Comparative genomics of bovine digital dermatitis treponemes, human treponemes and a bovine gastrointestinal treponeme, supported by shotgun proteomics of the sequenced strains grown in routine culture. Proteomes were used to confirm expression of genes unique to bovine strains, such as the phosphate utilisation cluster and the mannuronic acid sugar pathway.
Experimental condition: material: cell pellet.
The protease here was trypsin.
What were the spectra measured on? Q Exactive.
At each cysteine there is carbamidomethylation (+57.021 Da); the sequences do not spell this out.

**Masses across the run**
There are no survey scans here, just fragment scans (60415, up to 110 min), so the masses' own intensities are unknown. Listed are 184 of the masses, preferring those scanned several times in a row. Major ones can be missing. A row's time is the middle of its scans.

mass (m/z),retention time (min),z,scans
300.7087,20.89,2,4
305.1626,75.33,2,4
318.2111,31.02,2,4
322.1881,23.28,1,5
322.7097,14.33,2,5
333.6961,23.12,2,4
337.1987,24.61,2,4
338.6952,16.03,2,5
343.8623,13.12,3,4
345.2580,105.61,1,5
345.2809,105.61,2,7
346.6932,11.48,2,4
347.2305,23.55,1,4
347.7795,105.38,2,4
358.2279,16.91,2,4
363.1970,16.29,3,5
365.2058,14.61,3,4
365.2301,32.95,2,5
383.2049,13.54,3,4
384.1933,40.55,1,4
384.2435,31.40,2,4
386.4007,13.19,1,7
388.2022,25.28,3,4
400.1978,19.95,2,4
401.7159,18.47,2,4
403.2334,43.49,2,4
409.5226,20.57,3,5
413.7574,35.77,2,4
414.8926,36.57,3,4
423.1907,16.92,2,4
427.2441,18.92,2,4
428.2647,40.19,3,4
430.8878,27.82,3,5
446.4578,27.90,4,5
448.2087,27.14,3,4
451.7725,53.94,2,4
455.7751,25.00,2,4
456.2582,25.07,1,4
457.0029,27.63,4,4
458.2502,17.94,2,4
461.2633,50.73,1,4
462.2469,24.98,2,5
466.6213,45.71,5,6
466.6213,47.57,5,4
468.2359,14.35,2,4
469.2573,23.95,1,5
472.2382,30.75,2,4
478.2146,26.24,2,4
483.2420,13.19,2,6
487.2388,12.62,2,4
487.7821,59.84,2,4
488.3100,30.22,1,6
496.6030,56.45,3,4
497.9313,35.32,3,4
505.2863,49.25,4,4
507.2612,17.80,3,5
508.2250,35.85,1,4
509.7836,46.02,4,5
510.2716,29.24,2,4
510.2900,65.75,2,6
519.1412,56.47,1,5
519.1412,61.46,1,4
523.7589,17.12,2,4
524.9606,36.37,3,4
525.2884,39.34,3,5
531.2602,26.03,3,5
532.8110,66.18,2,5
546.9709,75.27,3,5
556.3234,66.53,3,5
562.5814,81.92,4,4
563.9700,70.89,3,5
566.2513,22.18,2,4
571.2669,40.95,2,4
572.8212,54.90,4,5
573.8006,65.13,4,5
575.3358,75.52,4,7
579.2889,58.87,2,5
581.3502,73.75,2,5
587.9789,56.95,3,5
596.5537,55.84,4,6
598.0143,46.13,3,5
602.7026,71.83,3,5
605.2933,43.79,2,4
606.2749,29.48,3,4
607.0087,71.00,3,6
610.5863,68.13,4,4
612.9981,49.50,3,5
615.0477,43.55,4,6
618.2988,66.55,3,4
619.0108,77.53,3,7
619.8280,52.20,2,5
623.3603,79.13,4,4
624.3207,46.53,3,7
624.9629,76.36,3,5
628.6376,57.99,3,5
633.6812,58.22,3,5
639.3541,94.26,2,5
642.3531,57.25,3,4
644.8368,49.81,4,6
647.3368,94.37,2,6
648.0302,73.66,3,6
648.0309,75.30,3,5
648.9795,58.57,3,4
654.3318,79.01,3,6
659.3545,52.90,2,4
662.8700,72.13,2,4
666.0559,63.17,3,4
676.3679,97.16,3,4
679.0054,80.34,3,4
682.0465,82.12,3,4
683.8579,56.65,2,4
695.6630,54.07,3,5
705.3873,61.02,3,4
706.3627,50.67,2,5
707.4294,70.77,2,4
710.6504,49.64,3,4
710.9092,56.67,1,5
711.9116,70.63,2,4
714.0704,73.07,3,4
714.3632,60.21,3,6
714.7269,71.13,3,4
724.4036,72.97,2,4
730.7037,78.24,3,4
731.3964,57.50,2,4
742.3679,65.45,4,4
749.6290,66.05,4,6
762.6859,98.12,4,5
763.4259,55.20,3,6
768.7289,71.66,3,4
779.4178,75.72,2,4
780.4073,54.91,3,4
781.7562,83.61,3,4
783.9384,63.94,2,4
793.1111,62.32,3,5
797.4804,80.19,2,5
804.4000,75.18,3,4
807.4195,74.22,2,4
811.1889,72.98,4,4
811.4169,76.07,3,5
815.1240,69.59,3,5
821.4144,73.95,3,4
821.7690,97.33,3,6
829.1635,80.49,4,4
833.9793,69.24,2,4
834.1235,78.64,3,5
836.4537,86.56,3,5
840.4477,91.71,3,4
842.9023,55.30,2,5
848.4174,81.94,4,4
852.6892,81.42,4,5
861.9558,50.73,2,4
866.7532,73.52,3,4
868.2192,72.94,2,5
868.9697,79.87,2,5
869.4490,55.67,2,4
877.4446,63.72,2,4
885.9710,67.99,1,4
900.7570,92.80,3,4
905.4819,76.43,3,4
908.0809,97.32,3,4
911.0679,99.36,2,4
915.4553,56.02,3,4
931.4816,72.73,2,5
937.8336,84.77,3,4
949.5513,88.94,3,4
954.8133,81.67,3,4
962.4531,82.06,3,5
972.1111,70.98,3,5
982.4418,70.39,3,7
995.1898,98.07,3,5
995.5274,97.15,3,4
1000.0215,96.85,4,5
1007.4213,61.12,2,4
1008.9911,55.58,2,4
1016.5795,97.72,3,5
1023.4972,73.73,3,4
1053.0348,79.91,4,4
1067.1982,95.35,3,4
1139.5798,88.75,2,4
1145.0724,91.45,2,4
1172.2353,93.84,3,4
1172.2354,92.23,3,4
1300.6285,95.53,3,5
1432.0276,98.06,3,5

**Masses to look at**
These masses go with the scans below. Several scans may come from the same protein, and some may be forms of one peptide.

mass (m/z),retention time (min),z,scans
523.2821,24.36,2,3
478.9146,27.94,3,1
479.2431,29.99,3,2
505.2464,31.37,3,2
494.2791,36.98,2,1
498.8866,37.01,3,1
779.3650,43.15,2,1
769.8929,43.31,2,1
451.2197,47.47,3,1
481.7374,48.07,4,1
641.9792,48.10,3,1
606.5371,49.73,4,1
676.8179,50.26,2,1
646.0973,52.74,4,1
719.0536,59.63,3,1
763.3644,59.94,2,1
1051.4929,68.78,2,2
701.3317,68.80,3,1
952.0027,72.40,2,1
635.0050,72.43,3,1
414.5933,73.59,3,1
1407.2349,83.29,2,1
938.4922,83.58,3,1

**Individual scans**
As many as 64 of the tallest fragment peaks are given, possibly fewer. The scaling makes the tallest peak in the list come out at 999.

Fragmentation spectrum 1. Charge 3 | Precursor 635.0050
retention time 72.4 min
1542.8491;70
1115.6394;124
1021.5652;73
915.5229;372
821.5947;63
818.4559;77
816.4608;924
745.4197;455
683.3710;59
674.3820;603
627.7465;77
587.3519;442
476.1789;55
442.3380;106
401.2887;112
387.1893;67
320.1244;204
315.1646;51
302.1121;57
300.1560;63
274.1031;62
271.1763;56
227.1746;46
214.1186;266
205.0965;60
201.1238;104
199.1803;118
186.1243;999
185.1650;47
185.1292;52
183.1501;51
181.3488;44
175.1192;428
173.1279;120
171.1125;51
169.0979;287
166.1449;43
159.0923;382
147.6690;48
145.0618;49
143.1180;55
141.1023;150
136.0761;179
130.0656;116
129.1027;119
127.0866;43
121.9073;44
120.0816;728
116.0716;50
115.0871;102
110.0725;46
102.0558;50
Top hit: NVSDWSVSIVAASGEIIR (99%)
Fragment assignments:
102.06 imm(E)
143.12 internal VA-CO
145.06 internal SG
159.09 imm(W)
171.11 internal VA
173.13 internal SI-CO
175.12 y1
186.12 a2
199.18 internal II-CO
201.12 internal SI
214.12 b2
227.17 internal II
271.18 y2-NH3
274.10 internal SGE
300.16 internal GEI
302.11 internal DW
387.19 internal SGEI
401.29 y3
476.18 internal SDWS
587.35 y5
674.38 y6
745.42 y7
816.46 y8
915.52 y9
1115.64 y11

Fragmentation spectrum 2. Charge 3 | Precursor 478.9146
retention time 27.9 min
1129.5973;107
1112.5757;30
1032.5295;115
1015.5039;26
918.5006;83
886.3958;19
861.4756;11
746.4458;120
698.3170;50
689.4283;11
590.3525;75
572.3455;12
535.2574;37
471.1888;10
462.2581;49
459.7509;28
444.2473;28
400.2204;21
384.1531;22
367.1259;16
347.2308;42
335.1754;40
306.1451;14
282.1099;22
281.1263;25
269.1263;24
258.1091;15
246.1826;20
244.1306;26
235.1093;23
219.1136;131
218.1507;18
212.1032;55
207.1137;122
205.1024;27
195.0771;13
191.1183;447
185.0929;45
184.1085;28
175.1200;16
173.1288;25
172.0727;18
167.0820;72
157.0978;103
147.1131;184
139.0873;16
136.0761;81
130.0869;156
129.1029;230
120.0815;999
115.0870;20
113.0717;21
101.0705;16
Top hit: AFSPNGDGVKDTVK (99%)
Fragment assignments:
120.08 imm(F)
129.10 y1-H2O
130.09 y1-NH3
147.11 y1
157.10 internal GV
167.08 internal SP-H2O
172.07 internal NG
184.11 internal PN-CO
185.09 internal SP
191.12 a2
207.11 internal FS-CO
212.10 internal PN
219.11 b2
235.11 internal FS
244.13 internal KD
246.18 y2
269.13 internal PNG
306.15 b3
347.23 y3
384.15 internal PNGD
400.22 internal DGVK
444.25 y4-H2O
459.75 y9(2+)
462.26 y4
572.35 y5-H2O
590.35 y5
689.43 y6
746.45 y7
861.48 y8
918.50 y9
1015.50 y10-NH3
1032.53 y10
1112.58 y11-NH3
1129.60 y11

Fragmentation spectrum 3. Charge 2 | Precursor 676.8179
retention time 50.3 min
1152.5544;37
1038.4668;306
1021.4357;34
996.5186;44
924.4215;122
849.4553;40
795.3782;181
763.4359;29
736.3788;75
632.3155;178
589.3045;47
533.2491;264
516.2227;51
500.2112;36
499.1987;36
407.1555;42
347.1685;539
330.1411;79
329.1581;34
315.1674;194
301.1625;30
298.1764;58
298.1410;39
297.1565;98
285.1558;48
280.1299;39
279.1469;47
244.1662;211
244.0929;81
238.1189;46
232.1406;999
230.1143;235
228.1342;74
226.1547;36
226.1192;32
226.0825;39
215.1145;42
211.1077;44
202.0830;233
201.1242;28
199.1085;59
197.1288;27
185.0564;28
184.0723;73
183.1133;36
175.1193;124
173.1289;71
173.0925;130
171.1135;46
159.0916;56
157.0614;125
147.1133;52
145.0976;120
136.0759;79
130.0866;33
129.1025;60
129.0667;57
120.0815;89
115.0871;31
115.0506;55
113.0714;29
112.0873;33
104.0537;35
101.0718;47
Top hit: NSLNEYVWN[Deamidated]GR (99%)
Fragment assignments:
112.09 imm(R-NH3)
136.08 imm(Y)
159.09 imm(W)
173.13 internal SL-CO
175.12 y1
183.11 internal SL-H2O
184.07 b2-H2O
185.06 b2-NH3
201.12 internal SL
202.08 b2
215.11 y2-NH3
226.08 internal NE-H2O
228.13 internal LN
232.14 y2
244.09 internal NE
297.16 b3-H2O
298.14 b3-NH3
315.17 b3
329.16 y3-H2O
330.14 y3-NH3
347.17 y3
407.16 internal NEY
516.22 y4-NH3
533.25 y4
632.32 y5
795.38 y6
924.42 y7
1021.44 y8-NH3
1038.47 y8

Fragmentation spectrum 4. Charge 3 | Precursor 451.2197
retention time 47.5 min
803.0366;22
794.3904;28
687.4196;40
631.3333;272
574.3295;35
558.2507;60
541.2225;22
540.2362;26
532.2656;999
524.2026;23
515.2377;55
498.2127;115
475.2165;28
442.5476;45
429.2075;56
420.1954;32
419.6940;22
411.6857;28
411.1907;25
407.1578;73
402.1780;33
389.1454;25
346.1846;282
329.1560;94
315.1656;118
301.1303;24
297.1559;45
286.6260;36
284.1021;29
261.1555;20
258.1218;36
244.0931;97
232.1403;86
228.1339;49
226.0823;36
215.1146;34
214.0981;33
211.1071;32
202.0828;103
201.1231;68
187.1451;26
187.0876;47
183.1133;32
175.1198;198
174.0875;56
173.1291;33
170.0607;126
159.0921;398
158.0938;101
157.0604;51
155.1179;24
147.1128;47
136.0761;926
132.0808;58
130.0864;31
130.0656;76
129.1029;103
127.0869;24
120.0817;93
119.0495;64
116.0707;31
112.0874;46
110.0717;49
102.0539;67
Compared with scan 3, the neutral mass is about 0.98 Da lighter. Shared peaks include that scan's b2, b3, y1 and y2. Shifted by that mass: that scan's y3 to 346.18, y4 to 532.27, y5 to 631.33, y6 to 794.39.
Top hit: NSLNEYVWNGR (99%)
Fragment assignments:
102.05 imm(E)
112.09 imm(R-NH3)
136.08 imm(Y)
158.09 y1-NH3
159.09 imm(W)
173.13 internal SL-CO
174.09 a2
175.12 y1
183.11 internal SL-H2O
201.12 internal SL
202.08 b2
215.11 y2-NH3
226.08 internal NE-H2O
228.13 internal LN
232.14 y2
244.09 internal NE
258.12 y4-NH3(2+)
297.16 b3-H2O
301.13 internal WN
315.17 b3
329.16 y3-NH3
346.18 y3
389.15 internal NEY-H2O
407.16 internal NEY
411.19 b4-H2O
429.21 b4
515.24 y4-NH3
532.27 y4
540.24 b5-H2O
541.22 b5-NH3
558.25 b5
631.33 y5
794.39 y6

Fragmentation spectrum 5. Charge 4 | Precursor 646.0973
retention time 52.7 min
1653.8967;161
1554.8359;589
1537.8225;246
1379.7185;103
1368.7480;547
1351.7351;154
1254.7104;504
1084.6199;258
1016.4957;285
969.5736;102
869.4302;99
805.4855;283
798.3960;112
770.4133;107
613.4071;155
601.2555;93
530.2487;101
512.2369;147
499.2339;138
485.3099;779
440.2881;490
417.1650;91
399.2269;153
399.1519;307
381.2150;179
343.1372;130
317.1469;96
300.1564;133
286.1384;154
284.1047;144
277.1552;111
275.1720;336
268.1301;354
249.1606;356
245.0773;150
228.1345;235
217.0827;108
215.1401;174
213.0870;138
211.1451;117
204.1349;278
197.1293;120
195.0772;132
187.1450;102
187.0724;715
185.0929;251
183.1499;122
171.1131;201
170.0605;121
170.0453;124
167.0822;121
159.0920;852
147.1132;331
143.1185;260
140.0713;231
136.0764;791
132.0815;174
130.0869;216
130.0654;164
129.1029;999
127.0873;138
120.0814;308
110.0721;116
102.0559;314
Top hit: ETGELPSTLVWNGLDNNKKPLAGK (99%)
Fragment assignments:
102.06 a1
129.10 y1-H2O
130.09 y1-NH3
143.12 internal GL-CO
147.11 y1
159.09 imm(W)
167.08 internal PS-H2O
171.11 internal GL
183.15 internal LP-CO
185.09 internal PS
187.07 internal GE
187.15 internal TL-CO
197.13 internal TL-H2O
204.13 y2
211.15 internal LP
213.09 b2-H2O
215.14 internal TL
268.13 internal PST-H2O
275.17 y3
286.14 internal PST
300.16 internal GEL
399.15 b4-H2O
399.23 internal LPST
417.17 b4
485.31 y5
512.24 b5-H2O
530.25 b5
613.41 y6
969.57 y9
1084.62 y10
1254.71 y12
1351.74 y13-NH3
1368.75 y13
1537.82 y14-NH3
1554.84 y14
1653.90 y15

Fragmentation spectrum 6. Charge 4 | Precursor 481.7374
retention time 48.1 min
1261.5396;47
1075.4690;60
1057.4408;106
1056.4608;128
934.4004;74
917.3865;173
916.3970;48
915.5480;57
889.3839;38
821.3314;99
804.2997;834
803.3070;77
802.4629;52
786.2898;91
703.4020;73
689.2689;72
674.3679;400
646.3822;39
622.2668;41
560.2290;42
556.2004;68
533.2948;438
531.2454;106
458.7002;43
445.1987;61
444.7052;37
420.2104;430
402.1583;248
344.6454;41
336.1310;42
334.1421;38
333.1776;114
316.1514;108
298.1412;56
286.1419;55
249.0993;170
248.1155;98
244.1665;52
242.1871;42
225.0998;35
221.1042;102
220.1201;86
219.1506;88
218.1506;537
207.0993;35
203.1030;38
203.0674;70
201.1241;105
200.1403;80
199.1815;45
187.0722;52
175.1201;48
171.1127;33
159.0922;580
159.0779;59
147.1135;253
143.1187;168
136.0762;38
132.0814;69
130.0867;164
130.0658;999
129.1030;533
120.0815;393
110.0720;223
Top hit: QHSSHEDLWTGIISDAK (99%)
Fragment assignments:
110.07 imm(H)
129.10 y1-H2O
130.09 y1-NH3
143.12 internal GI-CO
147.11 y1
159.08 internal TG
159.09 imm(W)
171.11 internal GI
187.07 internal DA
200.14 y2-H2O
201.12 y2-NH3
203.07 internal SD
218.15 y2
225.10 internal HS
248.12 b2-H2O
249.10 b2-NH3
316.15 y3-NH3
333.18 y3
336.13 b3-NH3
344.65 b6-H2O(2+)
402.16 b7-H2O(2+)
420.21 y4
458.70 b8-H2O(2+)
533.29 y5
560.23 b5-NH3
646.38 y6
689.27 b6-NH3
703.40 y7
803.31 b7-H2O
804.30 b7-NH3
916.40 b8-H2O
917.39 b8-NH3
934.40 b8

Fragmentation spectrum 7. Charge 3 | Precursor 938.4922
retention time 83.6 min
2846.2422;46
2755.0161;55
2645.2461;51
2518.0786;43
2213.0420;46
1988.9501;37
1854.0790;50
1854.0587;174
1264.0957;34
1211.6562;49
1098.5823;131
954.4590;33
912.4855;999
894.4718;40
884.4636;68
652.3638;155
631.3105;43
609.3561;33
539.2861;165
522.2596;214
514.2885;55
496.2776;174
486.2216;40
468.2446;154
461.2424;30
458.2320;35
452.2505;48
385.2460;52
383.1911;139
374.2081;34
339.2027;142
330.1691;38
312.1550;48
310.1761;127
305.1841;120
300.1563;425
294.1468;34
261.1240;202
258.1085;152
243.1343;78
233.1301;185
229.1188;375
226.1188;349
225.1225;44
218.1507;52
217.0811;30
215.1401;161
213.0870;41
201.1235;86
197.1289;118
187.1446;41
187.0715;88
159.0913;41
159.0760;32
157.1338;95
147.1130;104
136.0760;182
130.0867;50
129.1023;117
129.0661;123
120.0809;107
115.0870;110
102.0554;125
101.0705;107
Top hit: IDAITIDTEYPQLEISVPYLSFSAK (99%)
Fragment assignments:
101.07 imm(Q)
102.06 imm(E)
120.08 imm(F)
129.10 y1-H2O
130.09 y1-NH3
136.08 imm(Y)
147.11 y1
159.08 internal SA
187.07 internal DA
187.14 internal IT-CO
197.13 internal VP
201.12 a2
215.14 internal IT
217.08 internal DT
218.15 y2
225.12 internal LE-H2O
226.12 internal PQ
229.12 b2
233.13 internal YP-CO
243.13 internal LE
261.12 internal YP
300.16 b3
305.18 y3
312.16 internal TID-H2O
330.17 internal TID
339.20 internal PQL
374.21 internal PYL
452.25 y4
461.24 internal PYLS
468.24 internal PQLE
496.28 b5-H2O
514.29 b5
522.26 y5-NH3
539.29 y5
609.36 b6-H2O
652.36 y6
894.47 y8-H2O
912.49 y8
1098.58 y10
1211.66 y11

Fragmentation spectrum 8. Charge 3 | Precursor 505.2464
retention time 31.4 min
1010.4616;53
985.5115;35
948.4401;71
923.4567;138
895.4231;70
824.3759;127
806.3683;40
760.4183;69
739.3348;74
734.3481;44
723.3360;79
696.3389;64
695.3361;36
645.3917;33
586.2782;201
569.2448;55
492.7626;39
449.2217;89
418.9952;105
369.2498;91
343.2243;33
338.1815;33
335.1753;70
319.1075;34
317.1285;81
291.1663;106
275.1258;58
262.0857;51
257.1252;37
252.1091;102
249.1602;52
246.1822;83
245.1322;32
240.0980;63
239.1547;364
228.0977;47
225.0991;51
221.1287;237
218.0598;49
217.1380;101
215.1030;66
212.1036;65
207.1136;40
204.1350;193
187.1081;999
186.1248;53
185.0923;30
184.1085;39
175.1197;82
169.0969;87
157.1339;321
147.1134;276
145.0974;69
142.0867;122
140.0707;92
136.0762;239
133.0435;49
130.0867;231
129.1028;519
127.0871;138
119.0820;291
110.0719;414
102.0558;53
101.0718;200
Top hit: DVQTFSLHHNMGK (99%)
Fragment assignments:
101.07 imm(Q)
110.07 imm(H)
129.10 y1-H2O
130.09 y1-NH3
147.11 y1
186.12 y2-H2O
187.11 a2
204.14 y2
215.10 b2
335.18 y3
338.18 internal SLH
449.22 y4
569.24 y5-NH3
586.28 y5
723.34 y6
923.46 y8

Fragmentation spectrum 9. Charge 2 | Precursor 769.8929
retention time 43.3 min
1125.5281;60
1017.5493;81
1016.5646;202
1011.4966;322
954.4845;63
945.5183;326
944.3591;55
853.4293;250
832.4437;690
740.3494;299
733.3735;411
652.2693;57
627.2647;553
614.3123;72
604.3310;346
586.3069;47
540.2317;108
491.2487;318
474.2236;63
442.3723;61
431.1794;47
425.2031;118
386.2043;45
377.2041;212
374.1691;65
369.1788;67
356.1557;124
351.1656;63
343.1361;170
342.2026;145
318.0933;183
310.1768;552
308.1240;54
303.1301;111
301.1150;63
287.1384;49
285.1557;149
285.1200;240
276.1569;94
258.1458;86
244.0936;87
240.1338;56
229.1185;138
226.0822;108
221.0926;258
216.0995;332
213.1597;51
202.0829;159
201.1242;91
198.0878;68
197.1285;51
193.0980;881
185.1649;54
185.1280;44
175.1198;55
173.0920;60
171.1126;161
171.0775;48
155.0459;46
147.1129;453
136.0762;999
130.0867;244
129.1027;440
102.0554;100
Top hit: GYSNTAIVELNTEK (99%)
Fragment assignments:
102.06 imm(E)
129.10 y1-H2O
130.09 y1-NH3
136.08 imm(Y)
147.11 y1
173.09 internal TA
185.13 internal AI
185.16 internal IV-CO
193.10 a2
198.09 internal NT-H2O
201.12 internal VE-CO
202.08 internal SN
213.16 internal IV
216.10 internal NT
221.09 b2
229.12 internal VE
258.15 y2-H2O
276.16 y2
285.12 internal SNT-H2O
303.13 internal SNT
308.12 b3
342.20 internal IVE
374.17 internal SNTA
377.20 y3
474.22 y4-NH3
491.25 y4
604.33 y5
733.37 y6
832.44 y7
945.52 y8
1016.56 y9
Probably co-isolated: LGNENGTLLSDDYK, charge 2, m/z 769.87; its peaks: b2 171.11, b3 285.16, y2 310.18, y3 425.20, y4 540.23, y5 627.26, y6 740.35, y7 853.43, y8 954.48, y9 1011.50

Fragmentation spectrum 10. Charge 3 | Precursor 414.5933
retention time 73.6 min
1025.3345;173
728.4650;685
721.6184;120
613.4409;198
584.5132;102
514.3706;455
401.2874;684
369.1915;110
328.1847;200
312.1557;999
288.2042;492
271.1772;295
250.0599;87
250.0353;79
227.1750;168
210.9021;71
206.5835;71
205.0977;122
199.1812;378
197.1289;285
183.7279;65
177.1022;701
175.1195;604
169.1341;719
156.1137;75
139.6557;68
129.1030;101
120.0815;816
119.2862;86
Top hit: GFIPVDVLIIR (99%)
Fragment assignments:
120.08 imm(F)
169.13 internal PV-CO
175.12 y1
177.10 a2
197.13 internal PV
199.18 internal LI-CO
205.10 b2
227.18 internal LI
271.18 y2-NH3
288.20 y2
312.16 internal PVD
328.18 internal DVL
401.29 y3
514.37 y4
613.44 y5
728.47 y6

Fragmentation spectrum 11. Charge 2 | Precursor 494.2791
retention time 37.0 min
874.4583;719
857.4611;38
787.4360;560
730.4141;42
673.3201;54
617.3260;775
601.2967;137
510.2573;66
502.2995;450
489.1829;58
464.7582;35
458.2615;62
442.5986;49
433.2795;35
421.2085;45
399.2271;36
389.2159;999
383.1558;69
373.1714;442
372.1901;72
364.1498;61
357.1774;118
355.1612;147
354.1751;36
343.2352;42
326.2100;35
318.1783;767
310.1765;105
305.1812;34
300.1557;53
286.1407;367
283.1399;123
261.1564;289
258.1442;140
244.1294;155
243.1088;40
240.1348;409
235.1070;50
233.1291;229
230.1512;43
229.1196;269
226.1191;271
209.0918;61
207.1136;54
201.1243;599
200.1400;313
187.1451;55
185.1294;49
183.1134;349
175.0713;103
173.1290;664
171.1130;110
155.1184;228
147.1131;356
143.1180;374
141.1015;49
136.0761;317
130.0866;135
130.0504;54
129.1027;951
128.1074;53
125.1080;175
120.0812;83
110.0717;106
Top hit: LSGIDIAGNK (99%)
Fragment assignments:
129.10 y1-H2O
130.09 y1-NH3
143.12 internal GI-CO
147.11 y1
171.11 internal GI
173.13 a2
183.11 b2-H2O
185.13 internal IA
201.12 b2
229.12 internal ID
230.15 a3
240.13 b3-H2O
243.11 internal AGN
244.13 y2-NH3
258.14 b3
261.16 y2
286.14 internal GID
300.16 internal DIA
318.18 y3
357.18 internal DIAG
372.19 y4-NH3
373.17 internal SGID
389.22 y4
399.23 internal GIDI
502.30 y5
617.33 y6
730.41 y7
787.44 y8
874.46 y9

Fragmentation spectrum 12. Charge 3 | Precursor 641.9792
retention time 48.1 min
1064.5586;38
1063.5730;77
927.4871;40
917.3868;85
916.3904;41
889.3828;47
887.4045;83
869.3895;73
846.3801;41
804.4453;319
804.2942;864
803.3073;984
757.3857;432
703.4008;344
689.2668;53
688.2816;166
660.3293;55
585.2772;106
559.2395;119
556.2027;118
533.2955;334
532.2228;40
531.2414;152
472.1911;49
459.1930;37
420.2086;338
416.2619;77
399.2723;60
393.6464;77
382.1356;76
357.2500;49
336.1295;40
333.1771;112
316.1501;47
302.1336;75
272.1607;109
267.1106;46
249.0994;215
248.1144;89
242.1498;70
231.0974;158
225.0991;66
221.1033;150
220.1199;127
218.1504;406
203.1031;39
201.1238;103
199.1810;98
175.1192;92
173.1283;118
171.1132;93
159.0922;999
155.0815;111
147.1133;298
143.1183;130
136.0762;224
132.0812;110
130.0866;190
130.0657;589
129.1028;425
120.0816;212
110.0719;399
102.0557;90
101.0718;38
The same neutral mass as scan 6, at another charge and at about the same time. Shared peaks include that scan's y1, y2, y3, y4, y5 and y7.
Top hit: QHSSHEDLWTGIISDAK (90%)
Fragment assignments:
101.07 a1
102.06 imm(E)
110.07 imm(H)
129.10 y1-H2O
130.09 y1-NH3
143.12 internal GI-CO
147.11 y1
159.09 imm(W)
171.11 internal GI
201.12 y2-NH3
218.15 y2
225.10 internal HS
248.11 b2-H2O
249.10 b2-NH3
267.11 internal HE
272.16 internal TGI
316.15 y3-NH3
333.18 y3
336.13 b3-NH3
382.14 internal HED
420.21 y4
459.19 b8-NH3(2+)
533.30 y5
559.24 b5-H2O
688.28 b6-H2O
689.27 b6-NH3
703.40 y7
803.31 b7-H2O
804.29 b7-NH3
804.45 y8
916.39 b8-H2O

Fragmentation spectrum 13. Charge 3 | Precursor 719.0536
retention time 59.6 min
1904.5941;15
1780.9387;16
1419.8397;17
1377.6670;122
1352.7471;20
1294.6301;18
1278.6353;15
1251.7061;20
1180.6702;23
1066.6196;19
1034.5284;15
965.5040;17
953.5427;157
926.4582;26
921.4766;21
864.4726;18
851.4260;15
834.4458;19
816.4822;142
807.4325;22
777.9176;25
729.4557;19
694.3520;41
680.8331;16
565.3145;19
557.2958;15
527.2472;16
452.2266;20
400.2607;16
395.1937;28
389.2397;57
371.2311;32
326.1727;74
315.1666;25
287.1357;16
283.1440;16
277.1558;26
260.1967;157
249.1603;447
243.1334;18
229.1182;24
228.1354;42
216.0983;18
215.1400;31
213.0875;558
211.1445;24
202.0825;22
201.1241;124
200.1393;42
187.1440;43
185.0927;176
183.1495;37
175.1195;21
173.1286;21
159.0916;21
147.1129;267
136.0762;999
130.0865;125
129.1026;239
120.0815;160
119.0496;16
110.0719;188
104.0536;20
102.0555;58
Top hit: LYPDLSNTANLHSLNIEIK (99%)
Fragment assignments:
102.06 imm(E)
110.07 imm(H)
129.10 y1-H2O
130.09 y1-NH3
136.08 imm(Y)
147.11 y1
173.13 internal LS-CO
185.09 internal PD-CO
200.14 internal NL-CO
201.12 internal LS
202.08 internal SN
213.09 internal PD
215.14 internal IE-CO
216.10 internal NT
228.14 internal NL
229.12 internal DL
243.13 internal IE
249.16 a2
260.20 y2
277.16 b2
287.14 internal NTA
315.17 internal LSN
326.17 internal PDL
371.23 y3-H2O
389.24 y3
452.23 internal NLHS
527.25 internal PDLSN
729.46 y6
816.48 y7
953.54 y8
1066.62 y9
1180.67 y10
1251.71 y11
1352.75 y12

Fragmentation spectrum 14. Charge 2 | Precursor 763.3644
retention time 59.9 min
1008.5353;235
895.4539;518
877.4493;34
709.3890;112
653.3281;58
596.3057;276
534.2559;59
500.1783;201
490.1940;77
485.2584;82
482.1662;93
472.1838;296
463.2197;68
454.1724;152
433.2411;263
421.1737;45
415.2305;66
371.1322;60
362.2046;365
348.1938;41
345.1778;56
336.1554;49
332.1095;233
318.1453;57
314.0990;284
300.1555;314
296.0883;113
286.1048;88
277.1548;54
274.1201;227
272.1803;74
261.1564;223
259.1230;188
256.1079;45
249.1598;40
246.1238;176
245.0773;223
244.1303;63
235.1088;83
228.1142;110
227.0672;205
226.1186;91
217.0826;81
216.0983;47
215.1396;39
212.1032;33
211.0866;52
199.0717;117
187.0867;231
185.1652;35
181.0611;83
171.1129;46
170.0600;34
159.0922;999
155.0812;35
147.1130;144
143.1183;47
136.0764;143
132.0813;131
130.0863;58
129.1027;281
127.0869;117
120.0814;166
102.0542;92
Top hit: EDSWIGEIYATNK (99%)
Fragment assignments:
102.05 a1
129.10 y1-H2O
130.09 y1-NH3
136.08 imm(Y)
143.12 internal IG-CO
147.11 y1
159.09 imm(W)
171.11 internal IG
216.10 internal TN
217.08 a2
227.07 b2-H2O
235.11 internal YA
244.13 y2-NH3
245.08 b2
246.12 internal SW-CO
249.16 internal IY-CO
256.11 internal SW-H2O
261.16 y2
274.12 internal SW
277.15 internal IY
300.16 internal IGE
314.10 b3-H2O
318.15 internal YAT-H2O
332.11 b3
336.16 internal YAT
345.18 y3-NH3
348.19 internal IYA
362.20 y3
415.23 y4-H2O
433.24 y4
463.22 internal GEIY
500.18 b4-H2O
596.31 y5
709.39 y6
877.45 y8-H2O
895.45 y8
1008.54 y9

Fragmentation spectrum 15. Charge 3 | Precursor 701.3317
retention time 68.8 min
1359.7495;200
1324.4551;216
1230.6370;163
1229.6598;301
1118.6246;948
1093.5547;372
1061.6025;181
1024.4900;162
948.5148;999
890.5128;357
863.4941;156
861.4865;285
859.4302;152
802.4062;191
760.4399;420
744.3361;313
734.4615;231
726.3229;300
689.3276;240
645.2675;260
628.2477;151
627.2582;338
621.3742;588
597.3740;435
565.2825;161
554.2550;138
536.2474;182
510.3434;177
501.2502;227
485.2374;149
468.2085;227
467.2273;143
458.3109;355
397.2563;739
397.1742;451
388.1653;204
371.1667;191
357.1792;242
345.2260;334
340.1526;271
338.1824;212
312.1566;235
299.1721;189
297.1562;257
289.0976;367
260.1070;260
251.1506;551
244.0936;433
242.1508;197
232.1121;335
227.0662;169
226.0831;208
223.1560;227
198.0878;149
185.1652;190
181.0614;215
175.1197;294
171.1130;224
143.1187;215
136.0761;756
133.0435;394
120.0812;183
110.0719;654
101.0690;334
Top hit: YFSPDNDGIDDELYIGLR (90%)
Fragment assignments:
120.08 imm(F)
136.08 imm(Y)
175.12 y1
345.23 y3
458.31 y4
621.37 y5
734.46 y6
863.49 y7
1093.55 y9
Probably co-isolated: QDIGACVLQGLSTYSLHLK, charge 3, m/z 701.70; its peaks: b2 244.09, b3 357.18, y3 397.26, b5 485.24, y4 510.34, y5 597.37, b6 645.27, b7 744.34, y6 760.44, y7 861.49, y8 948.51, y9 1061.60, y10 1118.62

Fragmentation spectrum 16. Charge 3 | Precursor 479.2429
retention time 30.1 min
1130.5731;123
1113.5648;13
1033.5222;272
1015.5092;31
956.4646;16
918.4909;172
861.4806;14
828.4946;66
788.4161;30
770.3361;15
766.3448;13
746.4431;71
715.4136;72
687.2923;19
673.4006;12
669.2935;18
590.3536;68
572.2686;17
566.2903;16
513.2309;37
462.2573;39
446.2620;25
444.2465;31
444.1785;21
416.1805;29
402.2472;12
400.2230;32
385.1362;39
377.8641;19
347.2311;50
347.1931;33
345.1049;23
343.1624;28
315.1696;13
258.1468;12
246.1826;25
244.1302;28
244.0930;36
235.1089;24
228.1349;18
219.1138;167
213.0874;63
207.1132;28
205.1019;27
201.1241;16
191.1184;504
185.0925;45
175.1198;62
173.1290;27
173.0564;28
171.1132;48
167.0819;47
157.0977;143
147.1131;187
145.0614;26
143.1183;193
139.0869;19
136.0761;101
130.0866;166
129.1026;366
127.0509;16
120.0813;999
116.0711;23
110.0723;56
Relative to scan 2, the neutral mass is about 0.98 Da heavier. Recurring here: scan 2's b2, y1, y2, y3, y4, y5, y7 and y9. Moved by the same mass: scan 2's y10 to 1033.52, y11 to 1130.57.
Top hit: AFSPN[Deamidated]GDGVKDTVK (99%)
Fragment assignments:
120.08 imm(F)
129.10 y1-H2O
130.09 y1-NH3
145.06 internal N[Deamidated]G-CO
147.11 y1
157.10 internal GV
167.08 internal SP-H2O
173.06 internal N[Deamidated]G
173.13 internal TV-CO
185.09 internal SP
191.12 a2
201.12 internal TV
207.11 internal FS-CO
213.09 internal PN[Deamidated]
219.11 b2
235.11 internal FS
244.13 internal KD
246.18 y2
345.10 internal N[Deamidated]GDG
347.23 y3
385.14 internal PN[Deamidated]GD
400.22 internal DGVK
444.25 y4-H2O
462.26 y4
590.35 y5
746.44 y7
918.49 y9
1015.51 y10-H2O
1033.52 y10
1130.57 y11

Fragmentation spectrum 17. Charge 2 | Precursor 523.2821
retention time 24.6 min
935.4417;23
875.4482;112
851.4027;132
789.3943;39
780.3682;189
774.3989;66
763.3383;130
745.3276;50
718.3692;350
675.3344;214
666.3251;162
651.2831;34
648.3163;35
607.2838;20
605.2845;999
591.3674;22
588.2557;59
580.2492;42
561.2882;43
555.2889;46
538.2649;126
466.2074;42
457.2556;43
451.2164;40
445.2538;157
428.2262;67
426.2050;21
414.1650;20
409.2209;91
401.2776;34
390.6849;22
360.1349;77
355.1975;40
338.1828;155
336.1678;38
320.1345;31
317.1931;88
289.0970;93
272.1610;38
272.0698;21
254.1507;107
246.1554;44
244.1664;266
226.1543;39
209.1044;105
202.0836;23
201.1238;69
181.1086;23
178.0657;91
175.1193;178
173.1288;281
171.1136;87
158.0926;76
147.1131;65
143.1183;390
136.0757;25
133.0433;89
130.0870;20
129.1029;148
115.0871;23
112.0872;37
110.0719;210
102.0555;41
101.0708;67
Top hit: GITVNSTEPK (99%)
Fragment assignments:
102.06 imm(E)
129.10 y1-H2O
130.09 y1-NH3
143.12 a2
147.11 y1
171.11 b2
226.15 y2-H2O
244.17 y2
254.15 b3-H2O
272.16 b3
355.20 y3-H2O
561.29 y5
675.33 y6
774.40 y7
875.45 y8
Probably co-isolated: TVHAEQNAICQAAR, charge 3, m/z 523.59; its peaks: y1 175.12, b2 201.12, y2 246.16, y3 317.19, b3 338.18, b4 409.22, y4 445.25, b5 538.26, y5 605.28, b6 666.33, y6 718.37, b7 780.37, b8 851.40

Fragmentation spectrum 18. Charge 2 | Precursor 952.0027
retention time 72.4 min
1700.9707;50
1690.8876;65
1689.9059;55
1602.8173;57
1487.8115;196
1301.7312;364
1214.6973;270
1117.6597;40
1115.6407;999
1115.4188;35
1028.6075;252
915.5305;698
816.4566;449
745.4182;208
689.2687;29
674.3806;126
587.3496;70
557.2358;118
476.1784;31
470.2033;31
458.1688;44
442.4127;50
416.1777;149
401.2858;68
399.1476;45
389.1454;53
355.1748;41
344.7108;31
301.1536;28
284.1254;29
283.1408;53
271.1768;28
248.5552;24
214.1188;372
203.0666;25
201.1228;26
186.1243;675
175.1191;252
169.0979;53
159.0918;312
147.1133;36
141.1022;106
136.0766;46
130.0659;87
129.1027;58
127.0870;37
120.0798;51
Same neutral mass as scan 1, at another charge and at about the same time. Shared peaks include that scan's y1, y3, y5, y6, y7, y8, y9 and y11.
Top hit: NVSDWSVSIVAASGEIIR (99%)
Fragment assignments:
159.09 imm(W)
175.12 y1
186.12 a2
201.12 internal SI
203.07 internal SD
214.12 b2
271.18 y2-NH3
283.14 b3-H2O
284.13 b3-NH3
301.15 b3
389.15 internal SDW
399.15 b4-NH3
401.29 y3
416.18 b4
476.18 internal SDWS
587.35 y5
674.38 y6
745.42 y7
816.46 y8
915.53 y9
1028.61 y10
1115.64 y11
1214.70 y12
1301.73 y13
1487.81 y14
1602.82 y15
1689.91 y16

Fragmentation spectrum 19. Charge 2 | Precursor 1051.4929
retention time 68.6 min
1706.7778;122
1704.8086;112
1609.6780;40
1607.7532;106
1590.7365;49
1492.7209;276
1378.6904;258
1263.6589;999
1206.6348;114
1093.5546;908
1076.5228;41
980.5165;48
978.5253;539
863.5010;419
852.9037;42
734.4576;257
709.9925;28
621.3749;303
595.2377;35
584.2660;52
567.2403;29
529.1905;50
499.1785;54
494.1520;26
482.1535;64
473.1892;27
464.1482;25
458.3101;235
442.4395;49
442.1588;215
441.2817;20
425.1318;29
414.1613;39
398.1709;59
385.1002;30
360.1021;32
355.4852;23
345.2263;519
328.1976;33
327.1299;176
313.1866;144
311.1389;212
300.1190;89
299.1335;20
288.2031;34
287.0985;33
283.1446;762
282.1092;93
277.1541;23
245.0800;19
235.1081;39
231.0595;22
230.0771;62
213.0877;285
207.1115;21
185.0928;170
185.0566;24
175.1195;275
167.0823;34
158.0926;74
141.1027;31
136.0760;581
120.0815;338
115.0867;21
The same neutral mass as scan 15, at another charge and at about the same time. The peaks in common include scan 15's y1, y3, y4, y5, y6, y7 and y9.
Top hit: YFSPDNDGIDDELYIGLR (99%)
Fragment assignments:
120.08 imm(F)
136.08 imm(Y)
158.09 y1-NH3
167.08 internal SP-H2O
175.12 y1
185.09 internal SP
207.11 internal FS-CO
213.09 internal PD
230.08 internal DN
231.06 internal DD
235.11 internal FS
277.15 internal LY
282.11 internal SPD-H2O
283.14 a2
287.10 internal NDG
288.20 y2
300.12 internal SPD
311.14 b2
327.13 internal PDN
328.20 y3-NH3
345.23 y3
360.10 internal DDE
398.17 b3
414.16 internal SPDN
441.28 y4-NH3
442.16 internal PDND
458.31 y4
473.19 internal IDDE
499.18 internal PDNDG
621.37 y5
734.46 y6
852.90 y15(2+)
863.50 y7
978.53 y8
1076.52 y9-NH3
1093.55 y9
1206.63 y10
1263.66 y11
1378.69 y12
1492.72 y13
1590.74 y14-NH3
1607.75 y14
1704.81 y15

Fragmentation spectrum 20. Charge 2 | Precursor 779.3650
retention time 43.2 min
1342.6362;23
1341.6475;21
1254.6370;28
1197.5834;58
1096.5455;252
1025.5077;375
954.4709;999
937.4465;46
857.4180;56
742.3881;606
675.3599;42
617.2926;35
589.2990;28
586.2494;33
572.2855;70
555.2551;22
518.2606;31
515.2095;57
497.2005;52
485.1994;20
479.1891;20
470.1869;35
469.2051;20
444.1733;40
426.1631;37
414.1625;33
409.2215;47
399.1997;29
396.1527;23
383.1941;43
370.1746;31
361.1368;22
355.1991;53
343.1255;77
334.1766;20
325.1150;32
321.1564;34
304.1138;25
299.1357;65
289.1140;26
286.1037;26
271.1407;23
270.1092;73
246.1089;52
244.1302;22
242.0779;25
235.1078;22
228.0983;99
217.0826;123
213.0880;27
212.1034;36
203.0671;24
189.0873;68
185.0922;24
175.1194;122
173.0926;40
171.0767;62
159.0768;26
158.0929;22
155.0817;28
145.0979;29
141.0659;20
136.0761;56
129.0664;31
Top hit: TDSGTAAPDGLYAYR (99%)
Fragment assignments:
136.08 imm(Y)
141.07 internal GT-H2O
145.10 internal TA-CO
155.08 internal TA-H2O
158.09 y1-NH3
159.08 internal GT
173.09 internal TA
175.12 y1
185.09 internal PD-CO
189.09 a2
203.07 internal DS
213.09 internal PD
217.08 b2
228.10 internal SGT-H2O
235.11 internal YA
244.13 internal TAA
246.11 internal SGT
270.11 internal PDG
286.10 b3-H2O
304.11 b3
321.16 y2-NH3
334.18 internal GLY
343.13 b4-H2O
361.14 b4
383.19 internal PDGL
409.22 y3
444.17 b5-H2O
515.21 b6-H2O
555.26 y4-NH3
572.29 y4
586.25 b7-H2O
617.29 internal PDGLYA
742.39 y6
857.42 y7
937.45 y8-NH3
954.47 y8
1025.51 y9
1096.55 y10
1197.58 y11
1341.65 y13

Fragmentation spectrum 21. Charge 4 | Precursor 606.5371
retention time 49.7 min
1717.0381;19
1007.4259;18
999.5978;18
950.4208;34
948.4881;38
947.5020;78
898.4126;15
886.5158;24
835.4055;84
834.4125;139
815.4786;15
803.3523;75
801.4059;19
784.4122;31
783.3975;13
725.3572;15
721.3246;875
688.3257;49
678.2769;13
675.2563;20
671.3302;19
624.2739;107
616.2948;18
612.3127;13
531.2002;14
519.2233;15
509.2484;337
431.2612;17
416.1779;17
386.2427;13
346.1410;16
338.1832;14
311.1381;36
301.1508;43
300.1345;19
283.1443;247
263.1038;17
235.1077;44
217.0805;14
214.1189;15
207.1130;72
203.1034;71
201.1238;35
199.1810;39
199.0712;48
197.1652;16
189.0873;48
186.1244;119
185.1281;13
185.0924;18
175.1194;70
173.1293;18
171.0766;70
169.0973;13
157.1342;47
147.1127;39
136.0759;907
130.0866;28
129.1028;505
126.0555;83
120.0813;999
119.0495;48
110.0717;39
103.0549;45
Top hit: ESFYFDGKDDSGKILPDGNYR (90%)
Fragment assignments:
120.08 imm(F)
136.08 imm(Y)
175.12 y1
186.12 internal GK
189.09 a2
199.07 b2-H2O
207.11 internal SF-CO
217.08 b2
235.11 internal SF
263.10 internal FD
283.14 internal FY-CO
301.15 internal DGK
311.14 internal FY
338.18 y2
346.14 b3-H2O
386.24 internal SGKI
416.18 internal DGKD
509.25 y4
624.27 y5
721.32 y6
725.36 y13(2+)
834.41 y7
947.50 y8

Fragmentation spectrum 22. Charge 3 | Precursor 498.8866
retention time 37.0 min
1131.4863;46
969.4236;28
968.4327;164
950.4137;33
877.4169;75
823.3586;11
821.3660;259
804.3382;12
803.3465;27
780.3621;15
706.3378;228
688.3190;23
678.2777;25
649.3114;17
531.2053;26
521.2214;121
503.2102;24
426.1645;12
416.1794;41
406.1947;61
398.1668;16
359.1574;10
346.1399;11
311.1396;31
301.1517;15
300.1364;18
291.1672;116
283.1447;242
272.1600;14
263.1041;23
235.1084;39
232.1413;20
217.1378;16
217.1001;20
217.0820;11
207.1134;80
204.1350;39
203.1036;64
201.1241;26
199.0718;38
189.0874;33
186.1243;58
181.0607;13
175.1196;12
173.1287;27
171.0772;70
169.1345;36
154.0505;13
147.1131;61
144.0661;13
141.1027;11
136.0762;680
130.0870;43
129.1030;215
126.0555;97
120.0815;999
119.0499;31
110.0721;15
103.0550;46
Top hit: ESFYFDGKDDSGK (99%)
Fragment assignments:
120.08 imm(F)
129.10 y1-H2O
130.09 y1-NH3
136.08 imm(Y)
147.11 y1
186.12 y2-H2O
189.09 a2
199.07 b2-H2O
204.14 y2
207.11 internal SF-CO
217.08 b2
235.11 internal SF
263.10 internal FD
283.14 internal FY-CO
291.17 y3
301.15 internal DGK
311.14 internal FY
346.14 b3-H2O
359.16 internal KDD
406.19 y4
416.18 internal DGKD
426.16 internal YFD
503.21 y5-H2O
521.22 y5
649.31 y6
706.34 y7
804.34 y8-NH3
821.37 y8
968.43 y9

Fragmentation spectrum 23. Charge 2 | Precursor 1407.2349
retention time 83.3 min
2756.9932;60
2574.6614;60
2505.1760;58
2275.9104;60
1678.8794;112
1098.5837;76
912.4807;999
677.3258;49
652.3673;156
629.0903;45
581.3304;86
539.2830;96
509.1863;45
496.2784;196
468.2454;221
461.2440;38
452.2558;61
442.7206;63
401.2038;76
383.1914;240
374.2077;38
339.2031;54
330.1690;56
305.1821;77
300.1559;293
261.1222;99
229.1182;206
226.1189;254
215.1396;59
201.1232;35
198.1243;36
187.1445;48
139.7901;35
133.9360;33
The same neutral mass as scan 7, at another charge and at about the same time. Recurring here: scan 7's b2, b3, y3, y5, y6, y8 and y10.
Top hit: IDAITIDTEYPQLEISVPYLSFSAK (85%)
Fragment assignments:
187.14 internal IT-CO
198.12 internal PQ-CO
201.12 a2
215.14 internal IT
226.12 internal PQ
229.12 b2
261.12 internal YP
300.16 b3
305.18 y3
330.17 internal TID
339.20 internal PQL
374.21 internal PYL
401.20 internal DAIT
468.25 internal PQLE
496.28 b5-H2O
509.19 internal DTEY
539.28 y5
581.33 internal PQLEI
652.37 y6
912.48 y8
1098.58 y10

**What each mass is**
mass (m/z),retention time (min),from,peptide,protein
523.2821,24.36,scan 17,GITVNSTEPK,OmpA family protein (A0A0B7GVL3)
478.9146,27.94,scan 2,AFSPNGDGVKDTVK,OmpA family protein (A0A0B7GVL3)
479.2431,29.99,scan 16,AFSPN[Deamidated]GDGVKDTVK,OmpA family protein (A0A0B7GVL3)
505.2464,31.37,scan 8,DVQTFSLHHNMGK,OmpA family protein (A0A0B7GVL3)
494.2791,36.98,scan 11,LSGIDIAGNK,OmpA family protein (A0A0B7GVL3)
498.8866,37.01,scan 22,ESFYFDGKDDSGK,OmpA family protein (A0A0B7GVL3)
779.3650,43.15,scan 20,TDSGTAAPDGLYAYR,OmpA family protein (A0A0B7GVL3)
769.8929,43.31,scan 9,GYSNTAIVELNTEK,OmpA family protein (A0A0B7GVL3)
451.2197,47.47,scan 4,NSLNEYVWNGR,OmpA family protein (A0A0B7GVL3)
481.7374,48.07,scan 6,QHSSHEDLWTGIISDAK,OmpA family protein (A0A0B7GVL3)
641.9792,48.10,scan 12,QHSSHEDLWTGIISDAK,OmpA family protein (A0A0B7GVL3)
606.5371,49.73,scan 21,ESFYFDGKDDSGKILPDGNYR,OmpA family protein (A0A0B7GVL3)
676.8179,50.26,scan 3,NSLNEYVWN[Deamidated]GR,OmpA family protein (A0A0B7GVL3)
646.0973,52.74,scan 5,ETGELPSTLVWNGLDNNKKPLAGK,OmpA family protein (A0A0B7GVL3)
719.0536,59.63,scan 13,LYPDLSNTANLHSLNIEIK,OmpA family protein (A0A0B7GVL3)
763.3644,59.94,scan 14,EDSWIGEIYATNK,OmpA family protein (A0A0B7GVL3)
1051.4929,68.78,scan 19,YFSPDNDGIDDELYIGLR,OmpA family protein (A0A0B7GVL3)
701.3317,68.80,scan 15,YFSPDNDGIDDELYIGLR,OmpA family protein (A0A0B7GVL3)
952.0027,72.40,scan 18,NVSDWSVSIVAASGEIIR,OmpA family protein (A0A0B7GVL3)
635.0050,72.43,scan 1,NVSDWSVSIVAASGEIIR,OmpA family protein (A0A0B7GVL3)
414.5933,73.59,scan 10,GFIPVDVLIIR,OmpA family protein (A0A0B7GVL3)
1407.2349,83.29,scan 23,IDAITIDTEYPQLEISVPYLSFSAK,OmpA family protein (A0A0B7GVL3)
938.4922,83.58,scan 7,IDAITIDTEYPQLEISVPYLSFSAK,OmpA family protein (A0A0B7GVL3)

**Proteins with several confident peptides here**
- Scans 1, 2, 3, 4, 5, 6, 7, 8, 9, 10, 11, 12, 13, 14, 15, 16, 17, 18, 19, 20, 21, 22 and 23: 17 peptides of OmpA family protein (TPHV1_20129, A0A0B7GVL3, Treponema phagedenis). These scans cover residues 585-617, 633-653, 711-723, 739-788, 886-910, 922-938, 991-1000, 1019-1049, 1055-1078, 1117-1134 and 1209-1219 of its 1347 residues.